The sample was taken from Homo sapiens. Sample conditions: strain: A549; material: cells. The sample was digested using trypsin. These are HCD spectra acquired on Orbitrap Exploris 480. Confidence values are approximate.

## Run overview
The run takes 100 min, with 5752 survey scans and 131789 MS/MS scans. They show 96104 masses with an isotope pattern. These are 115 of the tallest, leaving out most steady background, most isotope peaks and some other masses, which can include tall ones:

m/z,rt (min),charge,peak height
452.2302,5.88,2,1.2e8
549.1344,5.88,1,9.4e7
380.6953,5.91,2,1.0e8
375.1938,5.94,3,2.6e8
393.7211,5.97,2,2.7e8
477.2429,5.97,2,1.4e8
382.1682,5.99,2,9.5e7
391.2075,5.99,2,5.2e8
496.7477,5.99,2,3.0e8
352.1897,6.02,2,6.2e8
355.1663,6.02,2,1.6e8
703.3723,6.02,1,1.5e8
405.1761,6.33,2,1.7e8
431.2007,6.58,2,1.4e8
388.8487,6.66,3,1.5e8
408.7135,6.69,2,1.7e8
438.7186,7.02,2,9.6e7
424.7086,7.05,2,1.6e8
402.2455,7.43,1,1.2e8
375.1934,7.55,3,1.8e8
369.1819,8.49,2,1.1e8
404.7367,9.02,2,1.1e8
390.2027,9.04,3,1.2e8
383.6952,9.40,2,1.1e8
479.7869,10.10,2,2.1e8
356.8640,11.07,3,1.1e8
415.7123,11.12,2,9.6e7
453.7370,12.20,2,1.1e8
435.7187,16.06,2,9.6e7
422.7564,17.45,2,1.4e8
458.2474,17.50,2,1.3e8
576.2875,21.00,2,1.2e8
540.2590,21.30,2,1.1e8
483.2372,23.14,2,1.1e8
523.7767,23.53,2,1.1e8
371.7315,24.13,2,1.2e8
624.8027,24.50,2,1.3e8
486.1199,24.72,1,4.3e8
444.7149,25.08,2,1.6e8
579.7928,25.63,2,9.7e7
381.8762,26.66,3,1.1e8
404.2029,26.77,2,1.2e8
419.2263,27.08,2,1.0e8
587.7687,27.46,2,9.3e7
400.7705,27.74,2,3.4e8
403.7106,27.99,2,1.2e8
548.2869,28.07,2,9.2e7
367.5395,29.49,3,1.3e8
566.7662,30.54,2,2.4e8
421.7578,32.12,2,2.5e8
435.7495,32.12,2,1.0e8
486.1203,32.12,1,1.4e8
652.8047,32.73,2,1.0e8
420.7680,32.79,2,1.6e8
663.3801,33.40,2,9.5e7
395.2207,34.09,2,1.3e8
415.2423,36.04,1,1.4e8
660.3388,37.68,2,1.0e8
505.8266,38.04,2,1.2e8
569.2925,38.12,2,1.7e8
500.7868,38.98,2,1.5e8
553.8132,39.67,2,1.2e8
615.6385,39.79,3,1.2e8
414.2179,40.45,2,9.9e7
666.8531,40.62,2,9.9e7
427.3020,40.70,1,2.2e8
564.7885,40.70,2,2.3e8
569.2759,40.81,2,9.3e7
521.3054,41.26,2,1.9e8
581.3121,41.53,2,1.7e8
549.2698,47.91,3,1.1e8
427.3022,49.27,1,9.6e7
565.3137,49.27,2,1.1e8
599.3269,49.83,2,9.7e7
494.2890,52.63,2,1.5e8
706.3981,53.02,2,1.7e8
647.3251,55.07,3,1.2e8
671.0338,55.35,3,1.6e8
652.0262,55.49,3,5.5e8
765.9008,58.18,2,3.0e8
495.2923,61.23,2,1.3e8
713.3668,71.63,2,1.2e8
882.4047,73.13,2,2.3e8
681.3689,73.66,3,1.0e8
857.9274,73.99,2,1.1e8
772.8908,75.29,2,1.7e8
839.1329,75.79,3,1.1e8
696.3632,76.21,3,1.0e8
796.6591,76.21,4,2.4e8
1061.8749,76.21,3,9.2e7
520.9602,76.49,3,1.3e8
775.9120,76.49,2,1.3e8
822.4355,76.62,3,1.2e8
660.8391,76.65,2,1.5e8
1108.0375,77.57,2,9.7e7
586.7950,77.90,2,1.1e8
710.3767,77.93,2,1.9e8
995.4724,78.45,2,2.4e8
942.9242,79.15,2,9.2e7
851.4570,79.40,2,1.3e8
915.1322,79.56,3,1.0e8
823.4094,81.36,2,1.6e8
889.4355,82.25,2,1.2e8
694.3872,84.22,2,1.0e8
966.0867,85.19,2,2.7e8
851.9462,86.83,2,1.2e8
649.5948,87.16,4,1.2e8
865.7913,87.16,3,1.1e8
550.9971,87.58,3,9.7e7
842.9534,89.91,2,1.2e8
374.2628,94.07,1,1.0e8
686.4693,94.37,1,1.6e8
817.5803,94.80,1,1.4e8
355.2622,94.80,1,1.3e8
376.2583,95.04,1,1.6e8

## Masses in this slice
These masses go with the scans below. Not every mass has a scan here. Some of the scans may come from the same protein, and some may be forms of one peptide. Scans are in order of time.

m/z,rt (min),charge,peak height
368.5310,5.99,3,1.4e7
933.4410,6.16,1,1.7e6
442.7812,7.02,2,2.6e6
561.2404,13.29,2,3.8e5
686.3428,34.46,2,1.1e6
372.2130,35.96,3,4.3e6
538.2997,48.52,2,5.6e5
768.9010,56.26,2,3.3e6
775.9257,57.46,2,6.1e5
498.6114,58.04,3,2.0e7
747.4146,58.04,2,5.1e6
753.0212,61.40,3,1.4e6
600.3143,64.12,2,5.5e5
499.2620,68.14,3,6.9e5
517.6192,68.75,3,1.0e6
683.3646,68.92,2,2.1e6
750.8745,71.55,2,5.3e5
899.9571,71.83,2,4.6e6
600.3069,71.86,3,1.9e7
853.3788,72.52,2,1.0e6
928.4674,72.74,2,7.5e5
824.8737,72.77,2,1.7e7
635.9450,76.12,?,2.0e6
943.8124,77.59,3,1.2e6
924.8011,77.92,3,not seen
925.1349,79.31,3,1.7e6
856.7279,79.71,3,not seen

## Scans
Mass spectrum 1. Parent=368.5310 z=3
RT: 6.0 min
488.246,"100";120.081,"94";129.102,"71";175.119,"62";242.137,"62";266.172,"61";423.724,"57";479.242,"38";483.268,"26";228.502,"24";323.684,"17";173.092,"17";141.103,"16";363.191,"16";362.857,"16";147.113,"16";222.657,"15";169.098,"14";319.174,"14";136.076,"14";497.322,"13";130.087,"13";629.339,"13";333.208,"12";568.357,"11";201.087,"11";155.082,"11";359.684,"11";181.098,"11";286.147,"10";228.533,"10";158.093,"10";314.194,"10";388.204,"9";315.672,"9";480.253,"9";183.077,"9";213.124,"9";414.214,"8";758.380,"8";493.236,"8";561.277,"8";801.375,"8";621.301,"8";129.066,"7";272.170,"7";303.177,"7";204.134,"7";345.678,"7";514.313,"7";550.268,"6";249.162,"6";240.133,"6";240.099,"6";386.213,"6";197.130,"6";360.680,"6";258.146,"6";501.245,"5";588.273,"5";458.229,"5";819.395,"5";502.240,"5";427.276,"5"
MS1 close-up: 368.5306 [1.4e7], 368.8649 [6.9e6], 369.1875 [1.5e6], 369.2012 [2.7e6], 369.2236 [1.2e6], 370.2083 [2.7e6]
Peak labels: 175.119 y1, 222.657 y3++, 266.172 y4++, 323.684 y5++, 388.204 y6++, 423.724 y7++, 488.246 y8++, 258.146 b2, 458.229 b4, 158.093 y1-NH3, 314.194 y2-NH3, 427.276 y3-NH3, 514.313 y4-NH3, 629.339 y5-NH3, 758.380 y6-NH3, 479.242 y8-H2O++, 240.133 b2-H2O, 362.857 prec-NH3+++, 173.092 int EA-CO, 183.077 int EA-H2O, 201.087 int EA, 363.191 prec-NH3+++ 13C
Proposed peptide: KEAEDSLRR
Estimated confidence: 99%
Other contenders: none found

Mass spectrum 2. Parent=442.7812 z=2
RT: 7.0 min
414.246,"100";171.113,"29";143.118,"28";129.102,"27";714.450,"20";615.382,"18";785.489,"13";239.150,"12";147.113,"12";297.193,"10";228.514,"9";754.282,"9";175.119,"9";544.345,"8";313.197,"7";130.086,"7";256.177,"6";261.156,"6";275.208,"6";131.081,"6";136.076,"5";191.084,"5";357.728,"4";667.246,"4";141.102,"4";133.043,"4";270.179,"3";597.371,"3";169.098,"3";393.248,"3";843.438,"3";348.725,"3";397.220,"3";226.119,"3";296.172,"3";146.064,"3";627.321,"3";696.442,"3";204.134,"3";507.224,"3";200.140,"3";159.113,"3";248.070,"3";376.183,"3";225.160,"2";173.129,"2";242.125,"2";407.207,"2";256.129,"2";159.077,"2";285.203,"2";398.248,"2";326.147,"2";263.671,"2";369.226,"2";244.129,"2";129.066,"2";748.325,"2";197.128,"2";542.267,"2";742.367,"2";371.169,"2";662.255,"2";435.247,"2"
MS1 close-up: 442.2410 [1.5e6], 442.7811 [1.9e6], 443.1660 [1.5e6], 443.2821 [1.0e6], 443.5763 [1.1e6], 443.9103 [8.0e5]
Peak labels: 147.113 y1, 275.208 y2, 544.345 y5, 615.382 y6, 714.450 y7, 357.728 y7++, 785.489 y8, 393.248 y8++, 171.113 b2, 270.179 b3, 129.102 y1-H2O, 130.086 y1-NH3, 263.671 y5-H2O++, 597.371 y6-H2O, 696.442 y7-H2O, 348.725 y7-H2O++, 143.118 a2, 297.193 int PAK
Proposed peptide: VAVATPAKK
Estimated confidence: 99%
Other contenders: none found

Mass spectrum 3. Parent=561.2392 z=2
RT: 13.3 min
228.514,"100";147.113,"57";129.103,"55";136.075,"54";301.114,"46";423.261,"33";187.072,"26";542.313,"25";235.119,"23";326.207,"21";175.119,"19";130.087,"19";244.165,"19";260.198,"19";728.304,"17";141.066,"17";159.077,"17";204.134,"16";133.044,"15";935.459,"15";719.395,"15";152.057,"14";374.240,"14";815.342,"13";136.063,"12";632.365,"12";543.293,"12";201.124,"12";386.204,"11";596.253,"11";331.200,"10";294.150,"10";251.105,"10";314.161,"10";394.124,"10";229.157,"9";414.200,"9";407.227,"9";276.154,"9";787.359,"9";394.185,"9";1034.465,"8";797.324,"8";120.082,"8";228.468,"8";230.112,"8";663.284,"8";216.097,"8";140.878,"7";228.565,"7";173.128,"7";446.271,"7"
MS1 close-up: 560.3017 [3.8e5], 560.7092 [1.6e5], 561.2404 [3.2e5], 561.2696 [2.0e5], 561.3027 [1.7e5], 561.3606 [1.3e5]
Peak labels: no ion series assigned
Proposed peptide: no confident match

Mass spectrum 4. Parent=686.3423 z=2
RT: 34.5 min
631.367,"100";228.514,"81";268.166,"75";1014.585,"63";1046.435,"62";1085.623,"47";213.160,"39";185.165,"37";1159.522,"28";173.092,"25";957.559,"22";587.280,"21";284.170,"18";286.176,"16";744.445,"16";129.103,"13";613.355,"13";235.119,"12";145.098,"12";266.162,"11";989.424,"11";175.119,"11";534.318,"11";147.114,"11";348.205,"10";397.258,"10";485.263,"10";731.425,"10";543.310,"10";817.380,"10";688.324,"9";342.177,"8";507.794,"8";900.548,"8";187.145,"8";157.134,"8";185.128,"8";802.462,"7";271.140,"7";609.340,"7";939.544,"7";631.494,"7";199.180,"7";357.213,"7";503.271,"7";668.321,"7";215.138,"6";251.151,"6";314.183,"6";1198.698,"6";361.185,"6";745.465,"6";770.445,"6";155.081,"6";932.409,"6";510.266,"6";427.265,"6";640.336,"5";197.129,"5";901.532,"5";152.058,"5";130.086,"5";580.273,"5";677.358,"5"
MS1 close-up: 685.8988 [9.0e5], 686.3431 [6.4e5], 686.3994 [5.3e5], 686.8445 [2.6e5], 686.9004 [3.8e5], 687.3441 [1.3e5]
Peak labels: 175.119 y1, 361.185 y3, 587.280 y5, 688.324 y6, 817.380 y7, 932.409 y8, 989.424 y9, 1046.435 y10, 1159.522 y11, 580.273 y11++, 213.160 b2, 185.165 a2
Proposed peptide: VLIGGDETPEGQ(+0.98)R
Estimated confidence: 95%
Other contenders: none found

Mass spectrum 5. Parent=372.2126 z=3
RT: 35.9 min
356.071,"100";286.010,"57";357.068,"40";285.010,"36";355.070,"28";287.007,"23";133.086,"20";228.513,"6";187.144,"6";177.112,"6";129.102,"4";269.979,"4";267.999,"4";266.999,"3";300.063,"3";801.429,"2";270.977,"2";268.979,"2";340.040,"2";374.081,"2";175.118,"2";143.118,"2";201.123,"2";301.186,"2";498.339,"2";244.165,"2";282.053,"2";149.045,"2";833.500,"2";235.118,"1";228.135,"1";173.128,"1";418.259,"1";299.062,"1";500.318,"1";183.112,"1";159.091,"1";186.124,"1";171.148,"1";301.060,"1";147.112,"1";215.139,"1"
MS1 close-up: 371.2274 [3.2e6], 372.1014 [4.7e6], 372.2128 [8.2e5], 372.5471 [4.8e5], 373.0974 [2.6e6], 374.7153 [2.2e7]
Peak labels: 147.112 y1, 244.165 y2, 500.318 y4, 801.429 y6, 201.123 b2, 129.102 y1-H2O, 183.112 b2-H2O, 173.128 a2, 159.091 immonium W
Proposed peptide: VTLDWAK(+57.02)PK
Estimated confidence: 35%
Other contenders: something unlisted - 65%

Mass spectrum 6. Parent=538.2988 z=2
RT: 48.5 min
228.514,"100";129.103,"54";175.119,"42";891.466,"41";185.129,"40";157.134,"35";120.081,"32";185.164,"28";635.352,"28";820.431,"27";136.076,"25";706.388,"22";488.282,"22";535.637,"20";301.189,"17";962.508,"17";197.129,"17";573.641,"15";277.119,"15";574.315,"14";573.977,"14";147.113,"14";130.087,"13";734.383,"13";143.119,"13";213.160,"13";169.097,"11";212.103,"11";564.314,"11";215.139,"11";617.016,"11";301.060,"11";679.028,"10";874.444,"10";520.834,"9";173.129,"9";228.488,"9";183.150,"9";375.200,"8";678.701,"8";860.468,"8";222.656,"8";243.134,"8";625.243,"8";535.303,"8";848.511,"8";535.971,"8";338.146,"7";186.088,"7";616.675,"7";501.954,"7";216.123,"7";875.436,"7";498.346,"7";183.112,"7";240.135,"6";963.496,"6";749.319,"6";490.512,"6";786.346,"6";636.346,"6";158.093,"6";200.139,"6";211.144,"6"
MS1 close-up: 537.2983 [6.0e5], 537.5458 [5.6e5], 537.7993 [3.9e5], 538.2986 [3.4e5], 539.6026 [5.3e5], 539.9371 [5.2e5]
Peak labels: 175.119 y1, 375.200 y3, 488.282 y4, 635.352 y5, 706.388 y6, 820.431 y7, 891.466 y8, 962.508 y9, 185.129 b2, 158.093 y1-NH3, 874.444 y8-NH3, 157.134 a2, 120.081 immonium F
Proposed peptide: LAANAFLAQ(+0.98)R
Estimated confidence: 98%
Other contenders: none found

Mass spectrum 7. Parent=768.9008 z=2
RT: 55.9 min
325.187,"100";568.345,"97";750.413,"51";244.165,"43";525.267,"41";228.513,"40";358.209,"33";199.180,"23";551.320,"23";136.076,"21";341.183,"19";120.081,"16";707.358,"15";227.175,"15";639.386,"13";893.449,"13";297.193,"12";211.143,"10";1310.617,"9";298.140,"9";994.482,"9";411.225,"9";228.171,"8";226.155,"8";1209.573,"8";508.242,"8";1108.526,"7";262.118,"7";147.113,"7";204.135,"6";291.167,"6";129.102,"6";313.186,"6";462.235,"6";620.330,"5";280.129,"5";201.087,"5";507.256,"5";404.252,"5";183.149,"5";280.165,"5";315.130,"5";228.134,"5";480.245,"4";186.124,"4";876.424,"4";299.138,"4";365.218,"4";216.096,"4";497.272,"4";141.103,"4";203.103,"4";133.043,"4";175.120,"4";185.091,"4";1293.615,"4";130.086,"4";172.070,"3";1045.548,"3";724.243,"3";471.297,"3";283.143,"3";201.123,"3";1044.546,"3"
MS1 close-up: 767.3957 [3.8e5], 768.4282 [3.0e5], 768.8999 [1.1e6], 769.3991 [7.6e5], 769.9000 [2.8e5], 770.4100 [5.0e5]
Peak labels: no ion series assigned
Proposed peptide: unidentified

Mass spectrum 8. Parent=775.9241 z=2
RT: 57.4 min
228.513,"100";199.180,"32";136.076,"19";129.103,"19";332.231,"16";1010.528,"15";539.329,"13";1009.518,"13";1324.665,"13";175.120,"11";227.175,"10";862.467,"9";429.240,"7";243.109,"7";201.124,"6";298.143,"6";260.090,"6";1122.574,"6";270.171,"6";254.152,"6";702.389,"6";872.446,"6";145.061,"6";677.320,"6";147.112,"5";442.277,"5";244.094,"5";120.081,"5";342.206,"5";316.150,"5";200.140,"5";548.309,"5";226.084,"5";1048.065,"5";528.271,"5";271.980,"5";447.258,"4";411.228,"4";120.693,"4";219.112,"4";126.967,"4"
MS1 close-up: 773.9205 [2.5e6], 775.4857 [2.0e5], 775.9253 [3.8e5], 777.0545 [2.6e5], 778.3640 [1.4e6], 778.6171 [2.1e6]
Peak labels: 147.112 y1, 332.231 y2, 447.258 y3, 548.309 y4, 862.467 y7, 1009.518 y8, 1324.665 y11, 227.175 b2, 342.206 b3, 429.240 b4, 129.103 y1-H2O, 411.228 b4-H2O, 199.180 a2, 298.143 int IDS-H2O, 316.150 int IDS, 120.081 immonium F, 1010.528 y8 13C
Proposed peptide: IIDSLFNTVTDK(+57.02)K
Estimated confidence: 75%
Other contenders: something unlisted - 25%

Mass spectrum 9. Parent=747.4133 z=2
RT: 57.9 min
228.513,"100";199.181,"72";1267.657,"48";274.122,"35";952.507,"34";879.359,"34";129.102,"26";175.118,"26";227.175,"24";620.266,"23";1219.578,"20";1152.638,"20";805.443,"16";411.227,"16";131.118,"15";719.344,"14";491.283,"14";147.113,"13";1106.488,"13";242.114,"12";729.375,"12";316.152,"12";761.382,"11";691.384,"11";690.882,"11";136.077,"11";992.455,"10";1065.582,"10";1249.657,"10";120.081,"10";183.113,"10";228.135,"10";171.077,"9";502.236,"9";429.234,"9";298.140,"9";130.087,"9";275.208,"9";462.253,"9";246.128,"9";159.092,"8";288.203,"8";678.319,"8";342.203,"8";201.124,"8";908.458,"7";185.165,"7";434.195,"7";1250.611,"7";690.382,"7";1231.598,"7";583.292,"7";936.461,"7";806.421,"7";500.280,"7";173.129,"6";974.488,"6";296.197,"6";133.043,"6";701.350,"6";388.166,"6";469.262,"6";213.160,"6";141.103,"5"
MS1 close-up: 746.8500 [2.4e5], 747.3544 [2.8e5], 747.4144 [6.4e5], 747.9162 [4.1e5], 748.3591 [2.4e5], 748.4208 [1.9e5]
Peak labels: 147.113 y1, 275.208 y2, 491.283 y4, 805.443 y7, 952.507 y8, 1065.582 y9, 1152.638 y10, 1267.657 y11, 690.882 y12++, 227.175 b2, 342.203 b3, 429.234 b4, 129.102 y1-H2O, 130.087 y1-NH3, 1249.657 y11-H2O, 411.227 b4-H2O, 199.181 a2, 298.140 int IDS-H2O, 316.152 int IDS, 120.081 immonium F, 691.384 y12++ 13C
Proposed peptide: IIDSLFNTVTDKK
Estimated confidence: 99%
Other contenders: none found
Probably mixed in: LC(+57.02)LNIC(+57.02)VGESGDR [z=2] - 175.118 y1, 274.122 b2, 620.266 y6, 879.359 y8, 1106.488 y10, 1219.578 y11

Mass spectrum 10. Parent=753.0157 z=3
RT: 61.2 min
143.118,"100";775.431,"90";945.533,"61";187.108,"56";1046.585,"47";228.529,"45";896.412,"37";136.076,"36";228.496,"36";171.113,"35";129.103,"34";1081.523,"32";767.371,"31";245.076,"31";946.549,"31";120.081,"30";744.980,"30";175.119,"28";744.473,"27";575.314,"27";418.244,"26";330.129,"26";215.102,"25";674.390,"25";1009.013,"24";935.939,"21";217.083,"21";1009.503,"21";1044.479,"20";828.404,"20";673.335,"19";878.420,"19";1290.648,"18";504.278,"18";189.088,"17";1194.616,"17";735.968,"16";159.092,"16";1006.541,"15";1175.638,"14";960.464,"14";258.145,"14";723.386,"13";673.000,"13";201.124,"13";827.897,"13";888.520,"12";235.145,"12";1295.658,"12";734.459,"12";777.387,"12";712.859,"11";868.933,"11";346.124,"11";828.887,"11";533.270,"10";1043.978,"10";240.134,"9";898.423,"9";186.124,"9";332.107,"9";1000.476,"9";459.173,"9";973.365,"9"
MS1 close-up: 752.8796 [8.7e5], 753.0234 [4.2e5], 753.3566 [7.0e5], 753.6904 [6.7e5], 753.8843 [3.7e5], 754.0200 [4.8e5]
Peak labels: 175.119 y1, 418.244 y4, 533.270 y5, 767.371 y7, 896.412 y8, 1081.523 y9, 1194.616 y10, 1295.658 y11, 712.859 y12++, 777.387 y13++, 827.897 y14++, 878.420 y15++, 935.939 y16++, 1000.476 y17++, 1043.978 y18++, 171.113 b2, 258.145 b3, 240.134 b3-H2O, 143.118 a2, 332.107 int SED, 346.124 int EDT, 120.081 immonium F, 828.404 y14++ 13C, 1044.479 y18++ 13C
Proposed peptide: GLSEDTTEETLK(+57.02)ESFDGSVR
Estimated confidence: 90%
Other contenders: none found

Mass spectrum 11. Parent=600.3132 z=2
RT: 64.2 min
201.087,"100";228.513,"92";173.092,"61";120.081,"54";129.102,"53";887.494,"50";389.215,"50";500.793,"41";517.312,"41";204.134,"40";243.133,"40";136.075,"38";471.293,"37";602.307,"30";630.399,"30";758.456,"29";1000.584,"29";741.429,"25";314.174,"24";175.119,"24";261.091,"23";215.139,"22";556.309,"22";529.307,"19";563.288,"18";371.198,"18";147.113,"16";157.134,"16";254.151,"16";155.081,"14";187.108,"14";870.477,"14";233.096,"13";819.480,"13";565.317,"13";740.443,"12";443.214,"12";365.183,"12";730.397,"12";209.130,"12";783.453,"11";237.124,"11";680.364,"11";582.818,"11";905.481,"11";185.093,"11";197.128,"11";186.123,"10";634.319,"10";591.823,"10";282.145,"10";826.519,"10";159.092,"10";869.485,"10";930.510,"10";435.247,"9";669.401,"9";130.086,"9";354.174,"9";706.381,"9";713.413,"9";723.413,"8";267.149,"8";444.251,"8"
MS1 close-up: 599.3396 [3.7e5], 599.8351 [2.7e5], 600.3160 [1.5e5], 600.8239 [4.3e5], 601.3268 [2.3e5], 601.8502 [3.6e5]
Peak labels: 147.113 y1, 204.134 y2, 529.307 y5, 243.133 b2, 314.174 b3, 443.214 b4, 556.309 b5, 129.102 y1-H2O, 130.086 y1-NH3, 186.123 y2-H2O, 187.108 y2-NH3, 215.139 a2
Proposed peptide: LEAEIDLDPGK
Estimated confidence: 98%
Other contenders: none found

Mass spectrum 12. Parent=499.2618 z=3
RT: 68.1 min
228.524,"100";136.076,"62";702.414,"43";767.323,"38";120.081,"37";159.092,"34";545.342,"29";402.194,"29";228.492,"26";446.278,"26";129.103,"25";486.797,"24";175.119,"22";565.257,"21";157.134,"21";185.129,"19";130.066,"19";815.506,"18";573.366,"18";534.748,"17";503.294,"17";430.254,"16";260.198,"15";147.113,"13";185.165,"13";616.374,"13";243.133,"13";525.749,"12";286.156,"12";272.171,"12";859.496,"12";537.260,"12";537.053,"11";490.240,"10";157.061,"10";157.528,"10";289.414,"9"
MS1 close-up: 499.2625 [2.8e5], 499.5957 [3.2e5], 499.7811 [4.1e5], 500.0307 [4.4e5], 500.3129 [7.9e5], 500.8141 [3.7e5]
Peak labels: 147.113 y1, 260.198 y2, 446.278 y3, 545.342 y4, 402.194 b3, 565.257 b4, 767.323 b6, 129.103 y1-H2O, 537.260 a4, 136.076 immonium Y, 159.092 immonium W
Proposed peptide: RMNYSDAIVWLK
Estimated confidence: 99%
Other contenders: none found

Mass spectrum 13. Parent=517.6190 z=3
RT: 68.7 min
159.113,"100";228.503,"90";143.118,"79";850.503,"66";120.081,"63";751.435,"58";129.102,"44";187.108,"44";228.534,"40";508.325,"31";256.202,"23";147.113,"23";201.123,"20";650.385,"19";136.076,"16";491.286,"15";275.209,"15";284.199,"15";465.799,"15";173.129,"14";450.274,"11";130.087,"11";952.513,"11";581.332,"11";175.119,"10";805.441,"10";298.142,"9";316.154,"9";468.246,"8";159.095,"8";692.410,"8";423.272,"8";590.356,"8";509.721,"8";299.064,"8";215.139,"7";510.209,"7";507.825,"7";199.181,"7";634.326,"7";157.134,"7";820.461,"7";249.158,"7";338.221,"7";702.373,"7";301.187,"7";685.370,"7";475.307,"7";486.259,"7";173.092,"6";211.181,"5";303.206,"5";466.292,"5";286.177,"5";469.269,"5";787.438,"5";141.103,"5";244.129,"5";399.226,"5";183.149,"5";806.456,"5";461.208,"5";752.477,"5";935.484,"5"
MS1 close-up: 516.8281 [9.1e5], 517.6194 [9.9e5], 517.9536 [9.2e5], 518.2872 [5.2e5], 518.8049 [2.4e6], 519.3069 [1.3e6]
Against scan 9, the neutral mass is about 57.02 Da heavier. Recurring here: scan 9's y1, y2, y4, y7 and y8. Shifted by that mass: that scan's b2 to 284.199, b3 to 399.226, b4 to 486.259.
Peak labels: 147.113 y1, 275.209 y2, 491.286 y4, 590.356 y5, 805.441 y7, 952.513 y8, 634.326 y11++, 284.199 b2, 399.226 b3, 486.259 b4, 129.102 y1-H2O, 130.087 y1-NH3, 187.108 y3-NH3++, 787.438 y7-H2O, 935.484 y8-NH3, 468.246 b4-H2O, 581.332 b5-H2O, 143.118 a1, 256.202 a2, 298.142 int IDS-H2O, 316.154 int IDS, 120.081 immonium F
Proposed peptide: (+57.02)-IIDSLFNTVTDKK
Estimated confidence: 70%
Other contenders: something unlisted - 30%

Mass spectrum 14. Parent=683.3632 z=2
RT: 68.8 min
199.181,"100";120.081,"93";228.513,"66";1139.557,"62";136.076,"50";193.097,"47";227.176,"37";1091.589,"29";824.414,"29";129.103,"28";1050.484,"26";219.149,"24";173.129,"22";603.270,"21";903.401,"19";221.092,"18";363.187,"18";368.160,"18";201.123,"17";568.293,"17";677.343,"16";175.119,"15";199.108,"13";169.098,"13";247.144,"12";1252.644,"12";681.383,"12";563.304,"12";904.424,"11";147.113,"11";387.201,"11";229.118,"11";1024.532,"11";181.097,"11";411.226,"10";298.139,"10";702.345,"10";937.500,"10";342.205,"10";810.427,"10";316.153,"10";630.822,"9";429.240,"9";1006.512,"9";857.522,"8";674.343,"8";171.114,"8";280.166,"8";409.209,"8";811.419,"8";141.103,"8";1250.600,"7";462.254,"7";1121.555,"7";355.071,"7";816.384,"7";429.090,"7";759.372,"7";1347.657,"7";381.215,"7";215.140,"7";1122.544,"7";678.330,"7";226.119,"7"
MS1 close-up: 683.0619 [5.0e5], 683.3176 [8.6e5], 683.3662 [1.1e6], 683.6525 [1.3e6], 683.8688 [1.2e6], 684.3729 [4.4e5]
Relative to scan 9, this peptide measures about 128.10 Da lighter. The peaks in common include scan 9's b2, b3 and y1. Moved by the same mass: that scan's y4 to 363.187 (y3 here), y7 to 677.343 (y6 here), y8 to 824.414 (y7 here), y9 to 937.500 (y8 here), y10 to 1024.532 (y9 here).
Peak labels: 147.113 y1, 363.187 y3, 462.254 y4, 563.304 y5, 677.343 y6, 824.414 y7, 937.500 y8, 1024.532 y9, 1139.557 y10, 1252.644 y11, 227.176 b2, 342.205 b3, 129.103 y1-H2O, 1006.512 y9-H2O, 1121.555 y10-H2O, 411.226 b4-H2O, 199.181 a2, 173.129 int SL-CO, 201.123 int SL, 229.118 int ID, 298.139 int IDS-H2O, 316.153 int IDS, 120.081 immonium F
Proposed peptide: IIDSLFNTVTDK
Estimated confidence: 99%
Other contenders: none found

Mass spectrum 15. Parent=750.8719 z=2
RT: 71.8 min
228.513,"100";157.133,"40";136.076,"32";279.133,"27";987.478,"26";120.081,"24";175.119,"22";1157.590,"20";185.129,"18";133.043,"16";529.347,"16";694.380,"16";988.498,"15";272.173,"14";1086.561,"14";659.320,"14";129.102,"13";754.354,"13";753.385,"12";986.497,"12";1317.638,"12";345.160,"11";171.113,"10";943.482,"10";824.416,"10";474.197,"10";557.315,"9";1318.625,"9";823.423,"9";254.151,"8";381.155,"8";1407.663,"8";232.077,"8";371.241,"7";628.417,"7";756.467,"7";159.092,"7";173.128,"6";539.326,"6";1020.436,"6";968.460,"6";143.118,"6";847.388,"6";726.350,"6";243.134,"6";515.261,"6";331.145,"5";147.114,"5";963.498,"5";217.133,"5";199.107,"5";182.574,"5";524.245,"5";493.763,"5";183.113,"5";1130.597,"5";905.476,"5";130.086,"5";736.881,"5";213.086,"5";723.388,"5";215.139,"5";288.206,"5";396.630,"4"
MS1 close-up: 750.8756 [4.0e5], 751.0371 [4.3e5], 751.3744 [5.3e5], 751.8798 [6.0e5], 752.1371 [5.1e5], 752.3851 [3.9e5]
Peak labels: 175.119 y1, 272.173 y2, 371.241 y3, 694.380 y5, 823.423 y6, 185.129 b2, 345.160 b3, 515.261 b5, 157.133 a2, 331.145 int C(+57.02)AV, 133.043 immonium C(cam), 136.076 immonium Y, 159.092 immonium W
Proposed peptide: ALC(+57.02)AVYEHWVPR
Estimated confidence: 99%
Other contenders: none found

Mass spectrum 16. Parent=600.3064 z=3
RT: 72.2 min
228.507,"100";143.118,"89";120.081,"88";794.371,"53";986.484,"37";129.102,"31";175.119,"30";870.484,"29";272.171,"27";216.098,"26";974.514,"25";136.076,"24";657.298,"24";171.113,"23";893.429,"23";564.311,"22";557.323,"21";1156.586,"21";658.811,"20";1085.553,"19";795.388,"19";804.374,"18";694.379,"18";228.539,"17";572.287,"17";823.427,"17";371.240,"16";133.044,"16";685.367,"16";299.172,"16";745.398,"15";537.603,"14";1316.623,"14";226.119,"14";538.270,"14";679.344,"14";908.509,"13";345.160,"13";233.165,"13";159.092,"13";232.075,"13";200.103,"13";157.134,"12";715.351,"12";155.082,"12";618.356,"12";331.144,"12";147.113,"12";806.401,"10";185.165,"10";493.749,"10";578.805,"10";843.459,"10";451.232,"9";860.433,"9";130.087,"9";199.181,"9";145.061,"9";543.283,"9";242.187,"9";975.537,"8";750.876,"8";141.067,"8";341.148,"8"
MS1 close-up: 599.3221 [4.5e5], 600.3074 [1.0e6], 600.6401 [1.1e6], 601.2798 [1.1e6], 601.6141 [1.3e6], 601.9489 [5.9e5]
Compared with scan 15, this peptide measures about 298.17 Da heavier. The peaks in common include that scan's y1, y2, y3, y5 and y6.
Peak labels: 175.119 y1, 272.171 y2, 371.240 y3, 557.323 y4, 694.379 y5, 823.427 y6, 986.484 y7, 493.749 y7++, 1085.553 y8, 543.283 y8++, 1156.586 y9, 578.805 y9++, 1316.623 y10, 658.811 y10++, 715.351 y11++, 750.876 y12++, 171.113 b2, 299.172 b3, 806.401 y6-NH3, 804.374 b14-NH3++, 143.118 a2, 331.144 int C(+57.02)AV, 345.160 int ALC(+57.02), 133.044 immonium C(cam), 136.076 immonium Y, 159.092 immonium W
Proposed peptide: AVQALC(+57.02)AVYEHWVPR
Estimated confidence: 99%
Other contenders: none found

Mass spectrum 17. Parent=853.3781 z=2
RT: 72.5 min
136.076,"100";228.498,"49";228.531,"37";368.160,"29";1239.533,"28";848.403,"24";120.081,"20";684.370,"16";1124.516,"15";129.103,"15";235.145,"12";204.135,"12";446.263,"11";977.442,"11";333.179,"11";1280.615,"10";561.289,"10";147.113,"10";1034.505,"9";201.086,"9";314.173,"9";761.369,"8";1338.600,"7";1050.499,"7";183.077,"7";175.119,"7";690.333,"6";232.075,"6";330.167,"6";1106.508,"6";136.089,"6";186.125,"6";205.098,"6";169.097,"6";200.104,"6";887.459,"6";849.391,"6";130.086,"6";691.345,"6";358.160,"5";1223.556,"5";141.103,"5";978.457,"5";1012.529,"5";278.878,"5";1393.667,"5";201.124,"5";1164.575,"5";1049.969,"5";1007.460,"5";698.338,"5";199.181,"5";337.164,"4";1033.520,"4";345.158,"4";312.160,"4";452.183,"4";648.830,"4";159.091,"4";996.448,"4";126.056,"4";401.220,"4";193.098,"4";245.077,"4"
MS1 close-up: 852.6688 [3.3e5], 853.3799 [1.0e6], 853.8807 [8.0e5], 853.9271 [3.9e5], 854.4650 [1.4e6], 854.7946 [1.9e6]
Peak labels: 147.113 y1, 333.179 y2, 446.263 y3, 561.289 y4, 690.333 y5, 761.369 y6, 848.403 y7, 977.442 y8, 1124.516 y9, 1239.533 y10, 1338.600 y11, 205.098 b2, 368.160 b3, 129.103 y1-H2O, 130.086 y1-NH3, 1106.508 y9-H2O, 183.077 int AE-H2O, 201.086 int AE, 245.077 int ED, 358.160 int EDL, 120.081 immonium F, 136.076 immonium Y
Proposed peptide: FGYVDFESAEDLE(+57.02)K
Estimated confidence: 75%
Other contenders: something unlisted - 25%

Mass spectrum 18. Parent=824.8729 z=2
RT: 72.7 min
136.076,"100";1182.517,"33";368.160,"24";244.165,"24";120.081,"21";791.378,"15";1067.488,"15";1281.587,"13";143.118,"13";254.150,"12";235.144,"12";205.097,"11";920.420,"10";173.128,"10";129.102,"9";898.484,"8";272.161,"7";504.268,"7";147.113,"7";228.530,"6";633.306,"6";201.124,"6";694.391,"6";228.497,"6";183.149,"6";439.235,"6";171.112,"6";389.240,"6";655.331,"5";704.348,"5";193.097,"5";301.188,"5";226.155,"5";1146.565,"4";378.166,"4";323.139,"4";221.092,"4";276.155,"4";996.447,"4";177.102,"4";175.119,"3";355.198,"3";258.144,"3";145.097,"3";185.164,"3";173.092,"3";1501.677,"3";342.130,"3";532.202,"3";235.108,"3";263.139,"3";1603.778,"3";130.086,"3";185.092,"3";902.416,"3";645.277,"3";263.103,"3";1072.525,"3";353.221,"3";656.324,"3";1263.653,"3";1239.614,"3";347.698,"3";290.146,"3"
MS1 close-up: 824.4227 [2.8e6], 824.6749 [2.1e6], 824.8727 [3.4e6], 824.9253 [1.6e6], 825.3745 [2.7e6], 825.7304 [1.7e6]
Peak labels: 147.113 y1, 276.155 y2, 389.240 y3, 504.268 y4, 633.306 y5, 704.348 y6, 791.378 y7, 920.420 y8, 1067.488 y9, 1182.517 y10, 1281.587 y11, 1501.677 y13, 205.097 b2, 368.160 b3, 129.102 y1-H2O, 130.086 y1-NH3, 258.144 y2-H2O, 902.416 y8-H2O, 177.102 a2, 193.097 int GY-CO, 221.092 int GY, 235.108 int DF-CO, 235.144 int YV-CO, 263.103 int DF, 263.139 int YV, 378.166 int YVD, 120.081 immonium F, 136.076 immonium Y
Proposed peptide: FGYVDFESAEDLEK
Estimated confidence: 99%
Other contenders: none found

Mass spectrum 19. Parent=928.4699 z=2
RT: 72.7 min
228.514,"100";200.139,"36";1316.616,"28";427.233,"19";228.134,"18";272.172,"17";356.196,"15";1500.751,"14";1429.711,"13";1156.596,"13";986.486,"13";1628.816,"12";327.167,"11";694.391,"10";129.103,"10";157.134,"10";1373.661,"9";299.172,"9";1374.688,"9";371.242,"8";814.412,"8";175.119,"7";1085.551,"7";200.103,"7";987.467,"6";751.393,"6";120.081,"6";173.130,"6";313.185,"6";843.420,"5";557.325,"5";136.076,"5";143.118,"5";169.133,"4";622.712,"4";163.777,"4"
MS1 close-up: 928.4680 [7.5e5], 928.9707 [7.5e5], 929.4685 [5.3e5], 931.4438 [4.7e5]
Relative to scan 16, the neutral mass is about 57.03 Da heavier. Recurring here: that scan's y2, y3, y4, y5, y7, y8, y9 and y10. Shifted by that mass: scan 16's b2 to 228.134, b3 to 356.196.
Peak labels: 175.119 y1, 272.172 y2, 371.242 y3, 557.325 y4, 694.391 y5, 986.486 y7, 1085.551 y8, 1156.596 y9, 1316.616 y10, 1429.711 y11, 1500.751 y12, 1628.816 y13, 228.134 b2, 356.196 b3, 427.233 b4, 200.139 a2, 200.103 int QA, 299.172 int VQA, 136.076 immonium Y
Proposed peptide: (+57.02)-AVQALC(+57.02)AVYEHWVPR
Estimated confidence: 70%
Other contenders: something unlisted - 30%

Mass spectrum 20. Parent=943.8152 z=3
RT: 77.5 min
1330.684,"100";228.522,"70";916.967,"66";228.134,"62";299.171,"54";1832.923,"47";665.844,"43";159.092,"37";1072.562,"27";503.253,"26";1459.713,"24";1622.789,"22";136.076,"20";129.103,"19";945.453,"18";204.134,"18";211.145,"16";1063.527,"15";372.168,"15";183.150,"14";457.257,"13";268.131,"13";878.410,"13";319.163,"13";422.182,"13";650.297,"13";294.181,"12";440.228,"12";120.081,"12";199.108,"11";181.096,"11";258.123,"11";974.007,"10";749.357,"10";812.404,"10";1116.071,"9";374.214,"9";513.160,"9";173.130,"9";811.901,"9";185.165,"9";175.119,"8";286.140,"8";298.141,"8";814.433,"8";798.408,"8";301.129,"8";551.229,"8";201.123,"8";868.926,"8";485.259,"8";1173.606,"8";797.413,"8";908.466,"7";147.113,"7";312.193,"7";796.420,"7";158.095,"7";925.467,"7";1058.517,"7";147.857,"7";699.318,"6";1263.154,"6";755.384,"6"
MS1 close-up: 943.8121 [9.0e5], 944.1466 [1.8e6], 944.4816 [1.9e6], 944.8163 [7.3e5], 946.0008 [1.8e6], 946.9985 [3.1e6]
Peak labels: 175.119 y1, 422.182 y3, 551.229 y4, 650.297 y5, 749.357 y6, 878.410 y7, 1063.527 y8, 1330.684 y11, 665.844 y11++, 1459.713 y12, 1622.789 y13, 811.901 y13++, 1832.923 y15, 916.967 y15++, 1072.562 y18++, 1116.071 y19++, 228.134 b2, 299.171 b3, 485.259 b4, 158.095 y1-NH3, 908.466 y15-NH3++, 457.257 a4, 181.096 int PT-H2O, 183.150 int LP-CO, 199.108 int PT, 211.145 int LP, 258.123 int AW, 268.131 int SPT-H2O, 286.140 int SPT, 294.181 int PTL-H2O, 301.129 int WN, 312.193 int PTL, 372.168 int NAW, 503.253 int PIYE, 136.076 immonium Y, 159.092 immonium W, 812.404 y13++ 13C
Proposed peptide: INAWNSPTLPIYEPGLK(+57.02)EVVESC(+57.02)R
Estimated confidence: 90%
Other contenders: none found

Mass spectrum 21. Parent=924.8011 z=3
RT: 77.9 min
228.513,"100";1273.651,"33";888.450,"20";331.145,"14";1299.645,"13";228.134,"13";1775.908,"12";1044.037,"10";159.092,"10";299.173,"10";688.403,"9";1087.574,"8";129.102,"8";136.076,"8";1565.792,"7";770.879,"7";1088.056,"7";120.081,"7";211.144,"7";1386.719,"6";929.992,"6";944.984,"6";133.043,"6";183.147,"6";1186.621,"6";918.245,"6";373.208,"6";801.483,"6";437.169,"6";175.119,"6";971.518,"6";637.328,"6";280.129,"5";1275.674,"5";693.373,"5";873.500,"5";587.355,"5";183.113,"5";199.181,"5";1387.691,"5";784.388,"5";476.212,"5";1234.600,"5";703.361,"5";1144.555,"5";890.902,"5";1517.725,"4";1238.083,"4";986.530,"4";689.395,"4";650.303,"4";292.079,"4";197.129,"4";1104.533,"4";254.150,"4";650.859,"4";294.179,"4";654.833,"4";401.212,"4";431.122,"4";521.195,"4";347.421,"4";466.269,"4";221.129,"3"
Relative to scan 20, the neutral mass is about 57.04 Da lighter. Shared peaks include scan 20's b2, b3, y1 and y5. Shifted by that mass, divided by the ion's charge: that scan's y11 to 1273.651, y11++ to 637.328, y15 to 1775.908, y15++ to 888.450, y18++ to 1044.037.
Peak labels: 175.119 y1, 650.303 y5, 1273.651 y11, 637.328 y11++, 1565.792 y13, 1775.908 y15, 888.450 y15++, 944.984 y16++, 1044.037 y18++, 1087.574 y19++, 228.134 b2, 299.173 b3, 1299.645 b23++, 986.530 y17-H2O++, 133.043 immonium C(cam), 136.076 immonium Y, 159.092 immonium W
Proposed peptide: INAWNSPTLPIYEPGLKEVVESC(+57.02)R
Estimated confidence: 90%
Other contenders: none found

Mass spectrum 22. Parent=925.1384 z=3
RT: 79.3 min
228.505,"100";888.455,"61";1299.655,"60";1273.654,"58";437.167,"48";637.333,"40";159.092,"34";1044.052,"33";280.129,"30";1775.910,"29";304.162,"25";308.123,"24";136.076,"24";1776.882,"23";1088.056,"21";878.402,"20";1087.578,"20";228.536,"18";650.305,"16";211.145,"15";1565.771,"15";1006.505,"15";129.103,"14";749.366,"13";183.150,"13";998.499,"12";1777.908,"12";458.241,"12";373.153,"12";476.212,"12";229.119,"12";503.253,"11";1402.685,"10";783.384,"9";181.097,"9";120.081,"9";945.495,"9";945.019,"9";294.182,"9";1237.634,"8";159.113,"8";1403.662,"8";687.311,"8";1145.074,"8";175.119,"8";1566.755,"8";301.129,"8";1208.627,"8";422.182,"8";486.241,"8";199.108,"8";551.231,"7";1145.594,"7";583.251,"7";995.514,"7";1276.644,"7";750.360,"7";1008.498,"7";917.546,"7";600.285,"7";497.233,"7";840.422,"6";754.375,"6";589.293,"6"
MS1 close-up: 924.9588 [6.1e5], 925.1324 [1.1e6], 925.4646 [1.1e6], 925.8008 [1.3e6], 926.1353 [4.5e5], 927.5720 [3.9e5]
Compared with scan 21, this peptide measures about 1.01 Da heavier. The peaks in common include scan 21's y5, y11, y11++, y13, y15, y15++, y18++ and y19++.
Peak labels: 175.119 y1, 422.182 y3, 551.231 y4, 650.305 y5, 749.366 y6, 878.402 y7, 1006.505 y8, 1273.654 y11, 637.333 y11++, 1402.685 y12, 1565.771 y13, 783.384 y13++, 1775.910 y15, 888.455 y15++, 995.514 y17++, 1044.052 y18++, 1087.578 y19++, 1237.634 y21++, 229.119 b2, 486.241 b4, 600.285 b5, 687.311 b6, 998.499 b9, 1208.627 b11, 583.251 b5-NH3, 458.241 a4, 181.097 int PT-H2O, 183.150 int LP-CO, 199.108 int PT, 211.145 int LP, 301.129 int WN, 373.153 int N(+0.98)AW, 503.253 int PIYE, 136.076 immonium Y, 159.092 immonium W
Proposed peptide: IN(+0.98)AWNSPTLPIYEPGLKEVVESC(+57.02)R
Estimated confidence: 98%
Other contenders: none found

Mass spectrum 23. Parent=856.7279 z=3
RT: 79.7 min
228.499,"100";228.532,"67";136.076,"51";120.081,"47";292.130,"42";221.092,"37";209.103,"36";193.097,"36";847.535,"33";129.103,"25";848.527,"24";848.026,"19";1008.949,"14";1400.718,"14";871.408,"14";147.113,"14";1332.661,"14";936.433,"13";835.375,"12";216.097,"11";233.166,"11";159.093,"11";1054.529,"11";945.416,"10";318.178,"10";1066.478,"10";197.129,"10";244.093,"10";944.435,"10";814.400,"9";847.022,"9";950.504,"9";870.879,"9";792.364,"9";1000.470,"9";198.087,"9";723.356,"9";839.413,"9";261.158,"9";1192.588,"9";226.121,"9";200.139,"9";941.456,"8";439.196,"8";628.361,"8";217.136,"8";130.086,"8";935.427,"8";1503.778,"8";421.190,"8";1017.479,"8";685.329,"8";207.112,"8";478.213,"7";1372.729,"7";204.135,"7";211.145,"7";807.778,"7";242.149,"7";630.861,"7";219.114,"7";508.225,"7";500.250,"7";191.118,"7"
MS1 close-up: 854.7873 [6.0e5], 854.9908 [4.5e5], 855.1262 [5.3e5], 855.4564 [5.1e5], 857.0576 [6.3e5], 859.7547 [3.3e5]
Peak labels: 147.113 y1, 261.158 y2, 421.190 y3, 508.225 y4, 935.427 y8, 835.375 y14++, 944.435 y16++, 1008.949 y17++, 221.092 b2, 292.130 b3, 439.196 b4, 129.103 y1-H2O, 130.086 y1-NH3, 193.097 a2, 120.081 immonium F, 136.076 immonium Y
Proposed peptide: GYAFIEFASFEDAK(+57.02)EALNSC(+57.02)NK
Estimated confidence: 40%
Other contenders: GYAFIEFASFED(+57.02)AKEALNSC(+57.02)NK - 15%; GYAFIEFASFE(+57.02)DAKEALNSC(+57.02)NK - 15%; something unlisted - 30%
The doubt is over which residue is modified.

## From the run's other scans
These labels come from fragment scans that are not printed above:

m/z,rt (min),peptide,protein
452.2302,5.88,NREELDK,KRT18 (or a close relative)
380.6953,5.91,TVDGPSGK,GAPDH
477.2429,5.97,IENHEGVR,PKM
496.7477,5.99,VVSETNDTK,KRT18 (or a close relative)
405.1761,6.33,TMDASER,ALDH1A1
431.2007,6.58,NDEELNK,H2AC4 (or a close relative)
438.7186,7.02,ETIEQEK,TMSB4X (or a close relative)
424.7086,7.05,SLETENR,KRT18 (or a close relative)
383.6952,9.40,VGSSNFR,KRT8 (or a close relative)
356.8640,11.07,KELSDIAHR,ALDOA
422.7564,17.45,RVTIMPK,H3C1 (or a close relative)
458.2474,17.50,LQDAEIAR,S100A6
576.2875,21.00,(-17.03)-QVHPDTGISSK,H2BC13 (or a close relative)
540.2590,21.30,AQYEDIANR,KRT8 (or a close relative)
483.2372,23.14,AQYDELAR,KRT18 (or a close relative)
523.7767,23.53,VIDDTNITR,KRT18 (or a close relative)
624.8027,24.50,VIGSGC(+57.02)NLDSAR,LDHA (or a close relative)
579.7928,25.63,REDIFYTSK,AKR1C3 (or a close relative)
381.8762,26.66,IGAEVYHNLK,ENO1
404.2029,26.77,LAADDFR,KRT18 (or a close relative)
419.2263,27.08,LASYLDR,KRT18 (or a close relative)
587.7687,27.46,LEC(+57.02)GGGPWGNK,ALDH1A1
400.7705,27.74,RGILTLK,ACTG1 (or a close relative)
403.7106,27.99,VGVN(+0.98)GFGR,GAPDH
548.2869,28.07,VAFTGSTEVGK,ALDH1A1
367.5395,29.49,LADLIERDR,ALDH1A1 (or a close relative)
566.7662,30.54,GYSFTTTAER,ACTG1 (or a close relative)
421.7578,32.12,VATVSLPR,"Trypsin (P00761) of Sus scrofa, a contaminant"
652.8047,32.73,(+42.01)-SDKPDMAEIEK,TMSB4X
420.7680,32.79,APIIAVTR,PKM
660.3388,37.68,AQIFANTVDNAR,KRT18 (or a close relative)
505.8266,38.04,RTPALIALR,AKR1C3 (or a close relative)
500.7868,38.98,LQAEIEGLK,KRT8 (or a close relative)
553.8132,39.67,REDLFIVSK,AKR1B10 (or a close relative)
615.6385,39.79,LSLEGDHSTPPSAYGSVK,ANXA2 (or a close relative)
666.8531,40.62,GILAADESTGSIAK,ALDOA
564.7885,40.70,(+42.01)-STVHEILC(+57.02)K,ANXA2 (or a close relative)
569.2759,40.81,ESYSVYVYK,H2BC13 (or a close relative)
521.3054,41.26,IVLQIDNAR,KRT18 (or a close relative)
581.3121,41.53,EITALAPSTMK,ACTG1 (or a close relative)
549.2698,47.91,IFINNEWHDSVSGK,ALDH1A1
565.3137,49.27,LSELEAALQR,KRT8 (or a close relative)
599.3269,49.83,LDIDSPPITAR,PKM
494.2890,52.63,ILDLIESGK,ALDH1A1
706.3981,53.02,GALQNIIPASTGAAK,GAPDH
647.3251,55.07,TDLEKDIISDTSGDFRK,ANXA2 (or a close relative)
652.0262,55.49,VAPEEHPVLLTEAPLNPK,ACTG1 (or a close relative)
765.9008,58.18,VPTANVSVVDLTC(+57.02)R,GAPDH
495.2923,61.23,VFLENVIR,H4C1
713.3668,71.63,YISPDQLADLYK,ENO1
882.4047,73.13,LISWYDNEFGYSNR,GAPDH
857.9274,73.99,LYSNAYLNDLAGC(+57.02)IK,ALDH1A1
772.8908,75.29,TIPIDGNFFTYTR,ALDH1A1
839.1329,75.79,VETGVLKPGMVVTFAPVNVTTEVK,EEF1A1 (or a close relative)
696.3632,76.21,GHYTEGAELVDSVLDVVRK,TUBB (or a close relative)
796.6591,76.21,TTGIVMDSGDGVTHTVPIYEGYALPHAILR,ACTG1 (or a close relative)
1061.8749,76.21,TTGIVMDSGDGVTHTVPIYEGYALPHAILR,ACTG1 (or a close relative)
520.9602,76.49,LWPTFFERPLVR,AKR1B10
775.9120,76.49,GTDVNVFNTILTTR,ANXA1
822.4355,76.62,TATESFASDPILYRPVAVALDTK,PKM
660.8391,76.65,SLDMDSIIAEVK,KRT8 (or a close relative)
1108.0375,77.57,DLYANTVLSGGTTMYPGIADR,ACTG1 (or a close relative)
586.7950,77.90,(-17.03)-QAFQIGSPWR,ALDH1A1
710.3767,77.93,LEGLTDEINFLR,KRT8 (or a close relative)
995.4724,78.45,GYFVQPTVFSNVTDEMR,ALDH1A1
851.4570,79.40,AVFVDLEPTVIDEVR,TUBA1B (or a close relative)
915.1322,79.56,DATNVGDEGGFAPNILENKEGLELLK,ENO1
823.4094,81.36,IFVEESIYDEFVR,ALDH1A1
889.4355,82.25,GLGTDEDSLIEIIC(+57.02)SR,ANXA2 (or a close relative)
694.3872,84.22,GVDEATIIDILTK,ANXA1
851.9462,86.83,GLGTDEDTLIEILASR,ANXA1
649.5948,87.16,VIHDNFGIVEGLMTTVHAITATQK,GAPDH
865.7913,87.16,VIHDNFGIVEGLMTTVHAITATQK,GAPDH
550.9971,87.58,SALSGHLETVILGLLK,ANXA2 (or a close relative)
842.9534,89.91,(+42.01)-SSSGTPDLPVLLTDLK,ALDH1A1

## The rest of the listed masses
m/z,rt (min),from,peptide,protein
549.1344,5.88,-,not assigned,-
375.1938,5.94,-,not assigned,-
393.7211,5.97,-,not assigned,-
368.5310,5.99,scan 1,KEAEDSLRR,NARS1
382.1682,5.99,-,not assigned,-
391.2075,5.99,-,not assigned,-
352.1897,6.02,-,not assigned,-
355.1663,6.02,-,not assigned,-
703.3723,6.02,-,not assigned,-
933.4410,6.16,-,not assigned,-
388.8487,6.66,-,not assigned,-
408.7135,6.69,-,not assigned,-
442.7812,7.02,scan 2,VAVATPAKK,NCL
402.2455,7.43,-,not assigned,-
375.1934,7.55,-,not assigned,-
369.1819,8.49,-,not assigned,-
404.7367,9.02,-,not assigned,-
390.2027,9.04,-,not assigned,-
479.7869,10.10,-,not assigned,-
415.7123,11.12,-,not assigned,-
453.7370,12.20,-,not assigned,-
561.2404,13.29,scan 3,not assigned,-
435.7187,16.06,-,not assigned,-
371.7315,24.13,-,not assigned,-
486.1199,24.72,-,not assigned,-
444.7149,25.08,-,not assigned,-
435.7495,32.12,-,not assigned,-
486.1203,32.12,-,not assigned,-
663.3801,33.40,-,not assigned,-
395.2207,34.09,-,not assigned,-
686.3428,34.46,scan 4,VLIGGDETPEGQ(+0.98)R,UGDH
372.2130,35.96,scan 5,VTLDWAK(+57.02)PK (only a guess),"NCL, if the peptide is right"
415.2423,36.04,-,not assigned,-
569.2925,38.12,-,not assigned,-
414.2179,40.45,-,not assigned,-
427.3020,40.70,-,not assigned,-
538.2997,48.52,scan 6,LAANAFLAQ(+0.98)R,UGDH
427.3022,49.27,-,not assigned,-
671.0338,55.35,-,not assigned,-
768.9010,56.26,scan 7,not assigned,-
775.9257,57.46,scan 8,IIDSLFNTVTDK(+57.02)K (uncertain),"UGDH, if the peptide is right"
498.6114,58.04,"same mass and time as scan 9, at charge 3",IIDSLFNTVTDKK,UGDH
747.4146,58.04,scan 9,IIDSLFNTVTDKK,UGDH
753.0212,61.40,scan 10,GLSEDTTEETLK(+57.02)ESFDGSVR,NCL
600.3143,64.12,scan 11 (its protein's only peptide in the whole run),LEAEIDLDPGK,ZC3H11A (or a close relative) (rests on one peptide)
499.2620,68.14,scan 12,RMNYSDAIVWLK,NARS1
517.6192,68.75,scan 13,(+57.02)-IIDSLFNTVTDKK (uncertain),"UGDH, if the peptide is right"
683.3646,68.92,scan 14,IIDSLFNTVTDK,UGDH
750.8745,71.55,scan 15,ALC(+57.02)AVYEHWVPR,UGDH
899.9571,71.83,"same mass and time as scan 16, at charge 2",AVQALC(+57.02)AVYEHWVPR,UGDH
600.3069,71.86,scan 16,AVQALC(+57.02)AVYEHWVPR,UGDH
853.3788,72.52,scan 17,FGYVDFESAEDLE(+57.02)K (uncertain),"NCL, if the peptide is right"
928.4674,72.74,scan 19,(+57.02)-AVQALC(+57.02)AVYEHWVPR (uncertain),"UGDH, if the peptide is right"
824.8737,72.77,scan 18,FGYVDFESAEDLEK,NCL
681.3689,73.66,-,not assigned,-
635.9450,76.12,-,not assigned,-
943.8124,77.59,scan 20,INAWNSPTLPIYEPGLK(+57.02)EVVESC(+57.02)R,UGDH
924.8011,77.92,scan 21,INAWNSPTLPIYEPGLKEVVESC(+57.02)R,UGDH
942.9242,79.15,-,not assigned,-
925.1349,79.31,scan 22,IN(+0.98)AWNSPTLPIYEPGLKEVVESC(+57.02)R,UGDH
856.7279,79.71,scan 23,GYAFIEFASFEDAK(+57.02)EALNSC(+57.02)NK (only a guess),"NCL, if the peptide is right"
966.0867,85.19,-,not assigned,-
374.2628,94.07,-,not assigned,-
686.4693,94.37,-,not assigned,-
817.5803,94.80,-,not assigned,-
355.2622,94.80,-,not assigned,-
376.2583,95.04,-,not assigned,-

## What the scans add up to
- Scans 1 and 12: 2 peptides of Asparagine--tRNA ligase, cytoplasmic (NARS1, O43776). These scans cover residues 83-91 and 390-401 of its 548 residues.
- Scans 2, 10 and 18: 3 peptides of Nucleolin (NCL, P19338). These scans cover residues 72-80, 349-362 and 578-597 of its 710 residues. Scans 5, 17 and 23 may belong here too.
- Scans 4, 6, 9, 14, 15, 16, 20, 21 and 22: 7 peptides of UDP-glucose 6-dehydrogenase (UGDH, O60701). These scans cover residues 42-65, 178-205, 221-230 and 318-330 of its 494 residues. Scans 8, 13 and 19 may belong here too.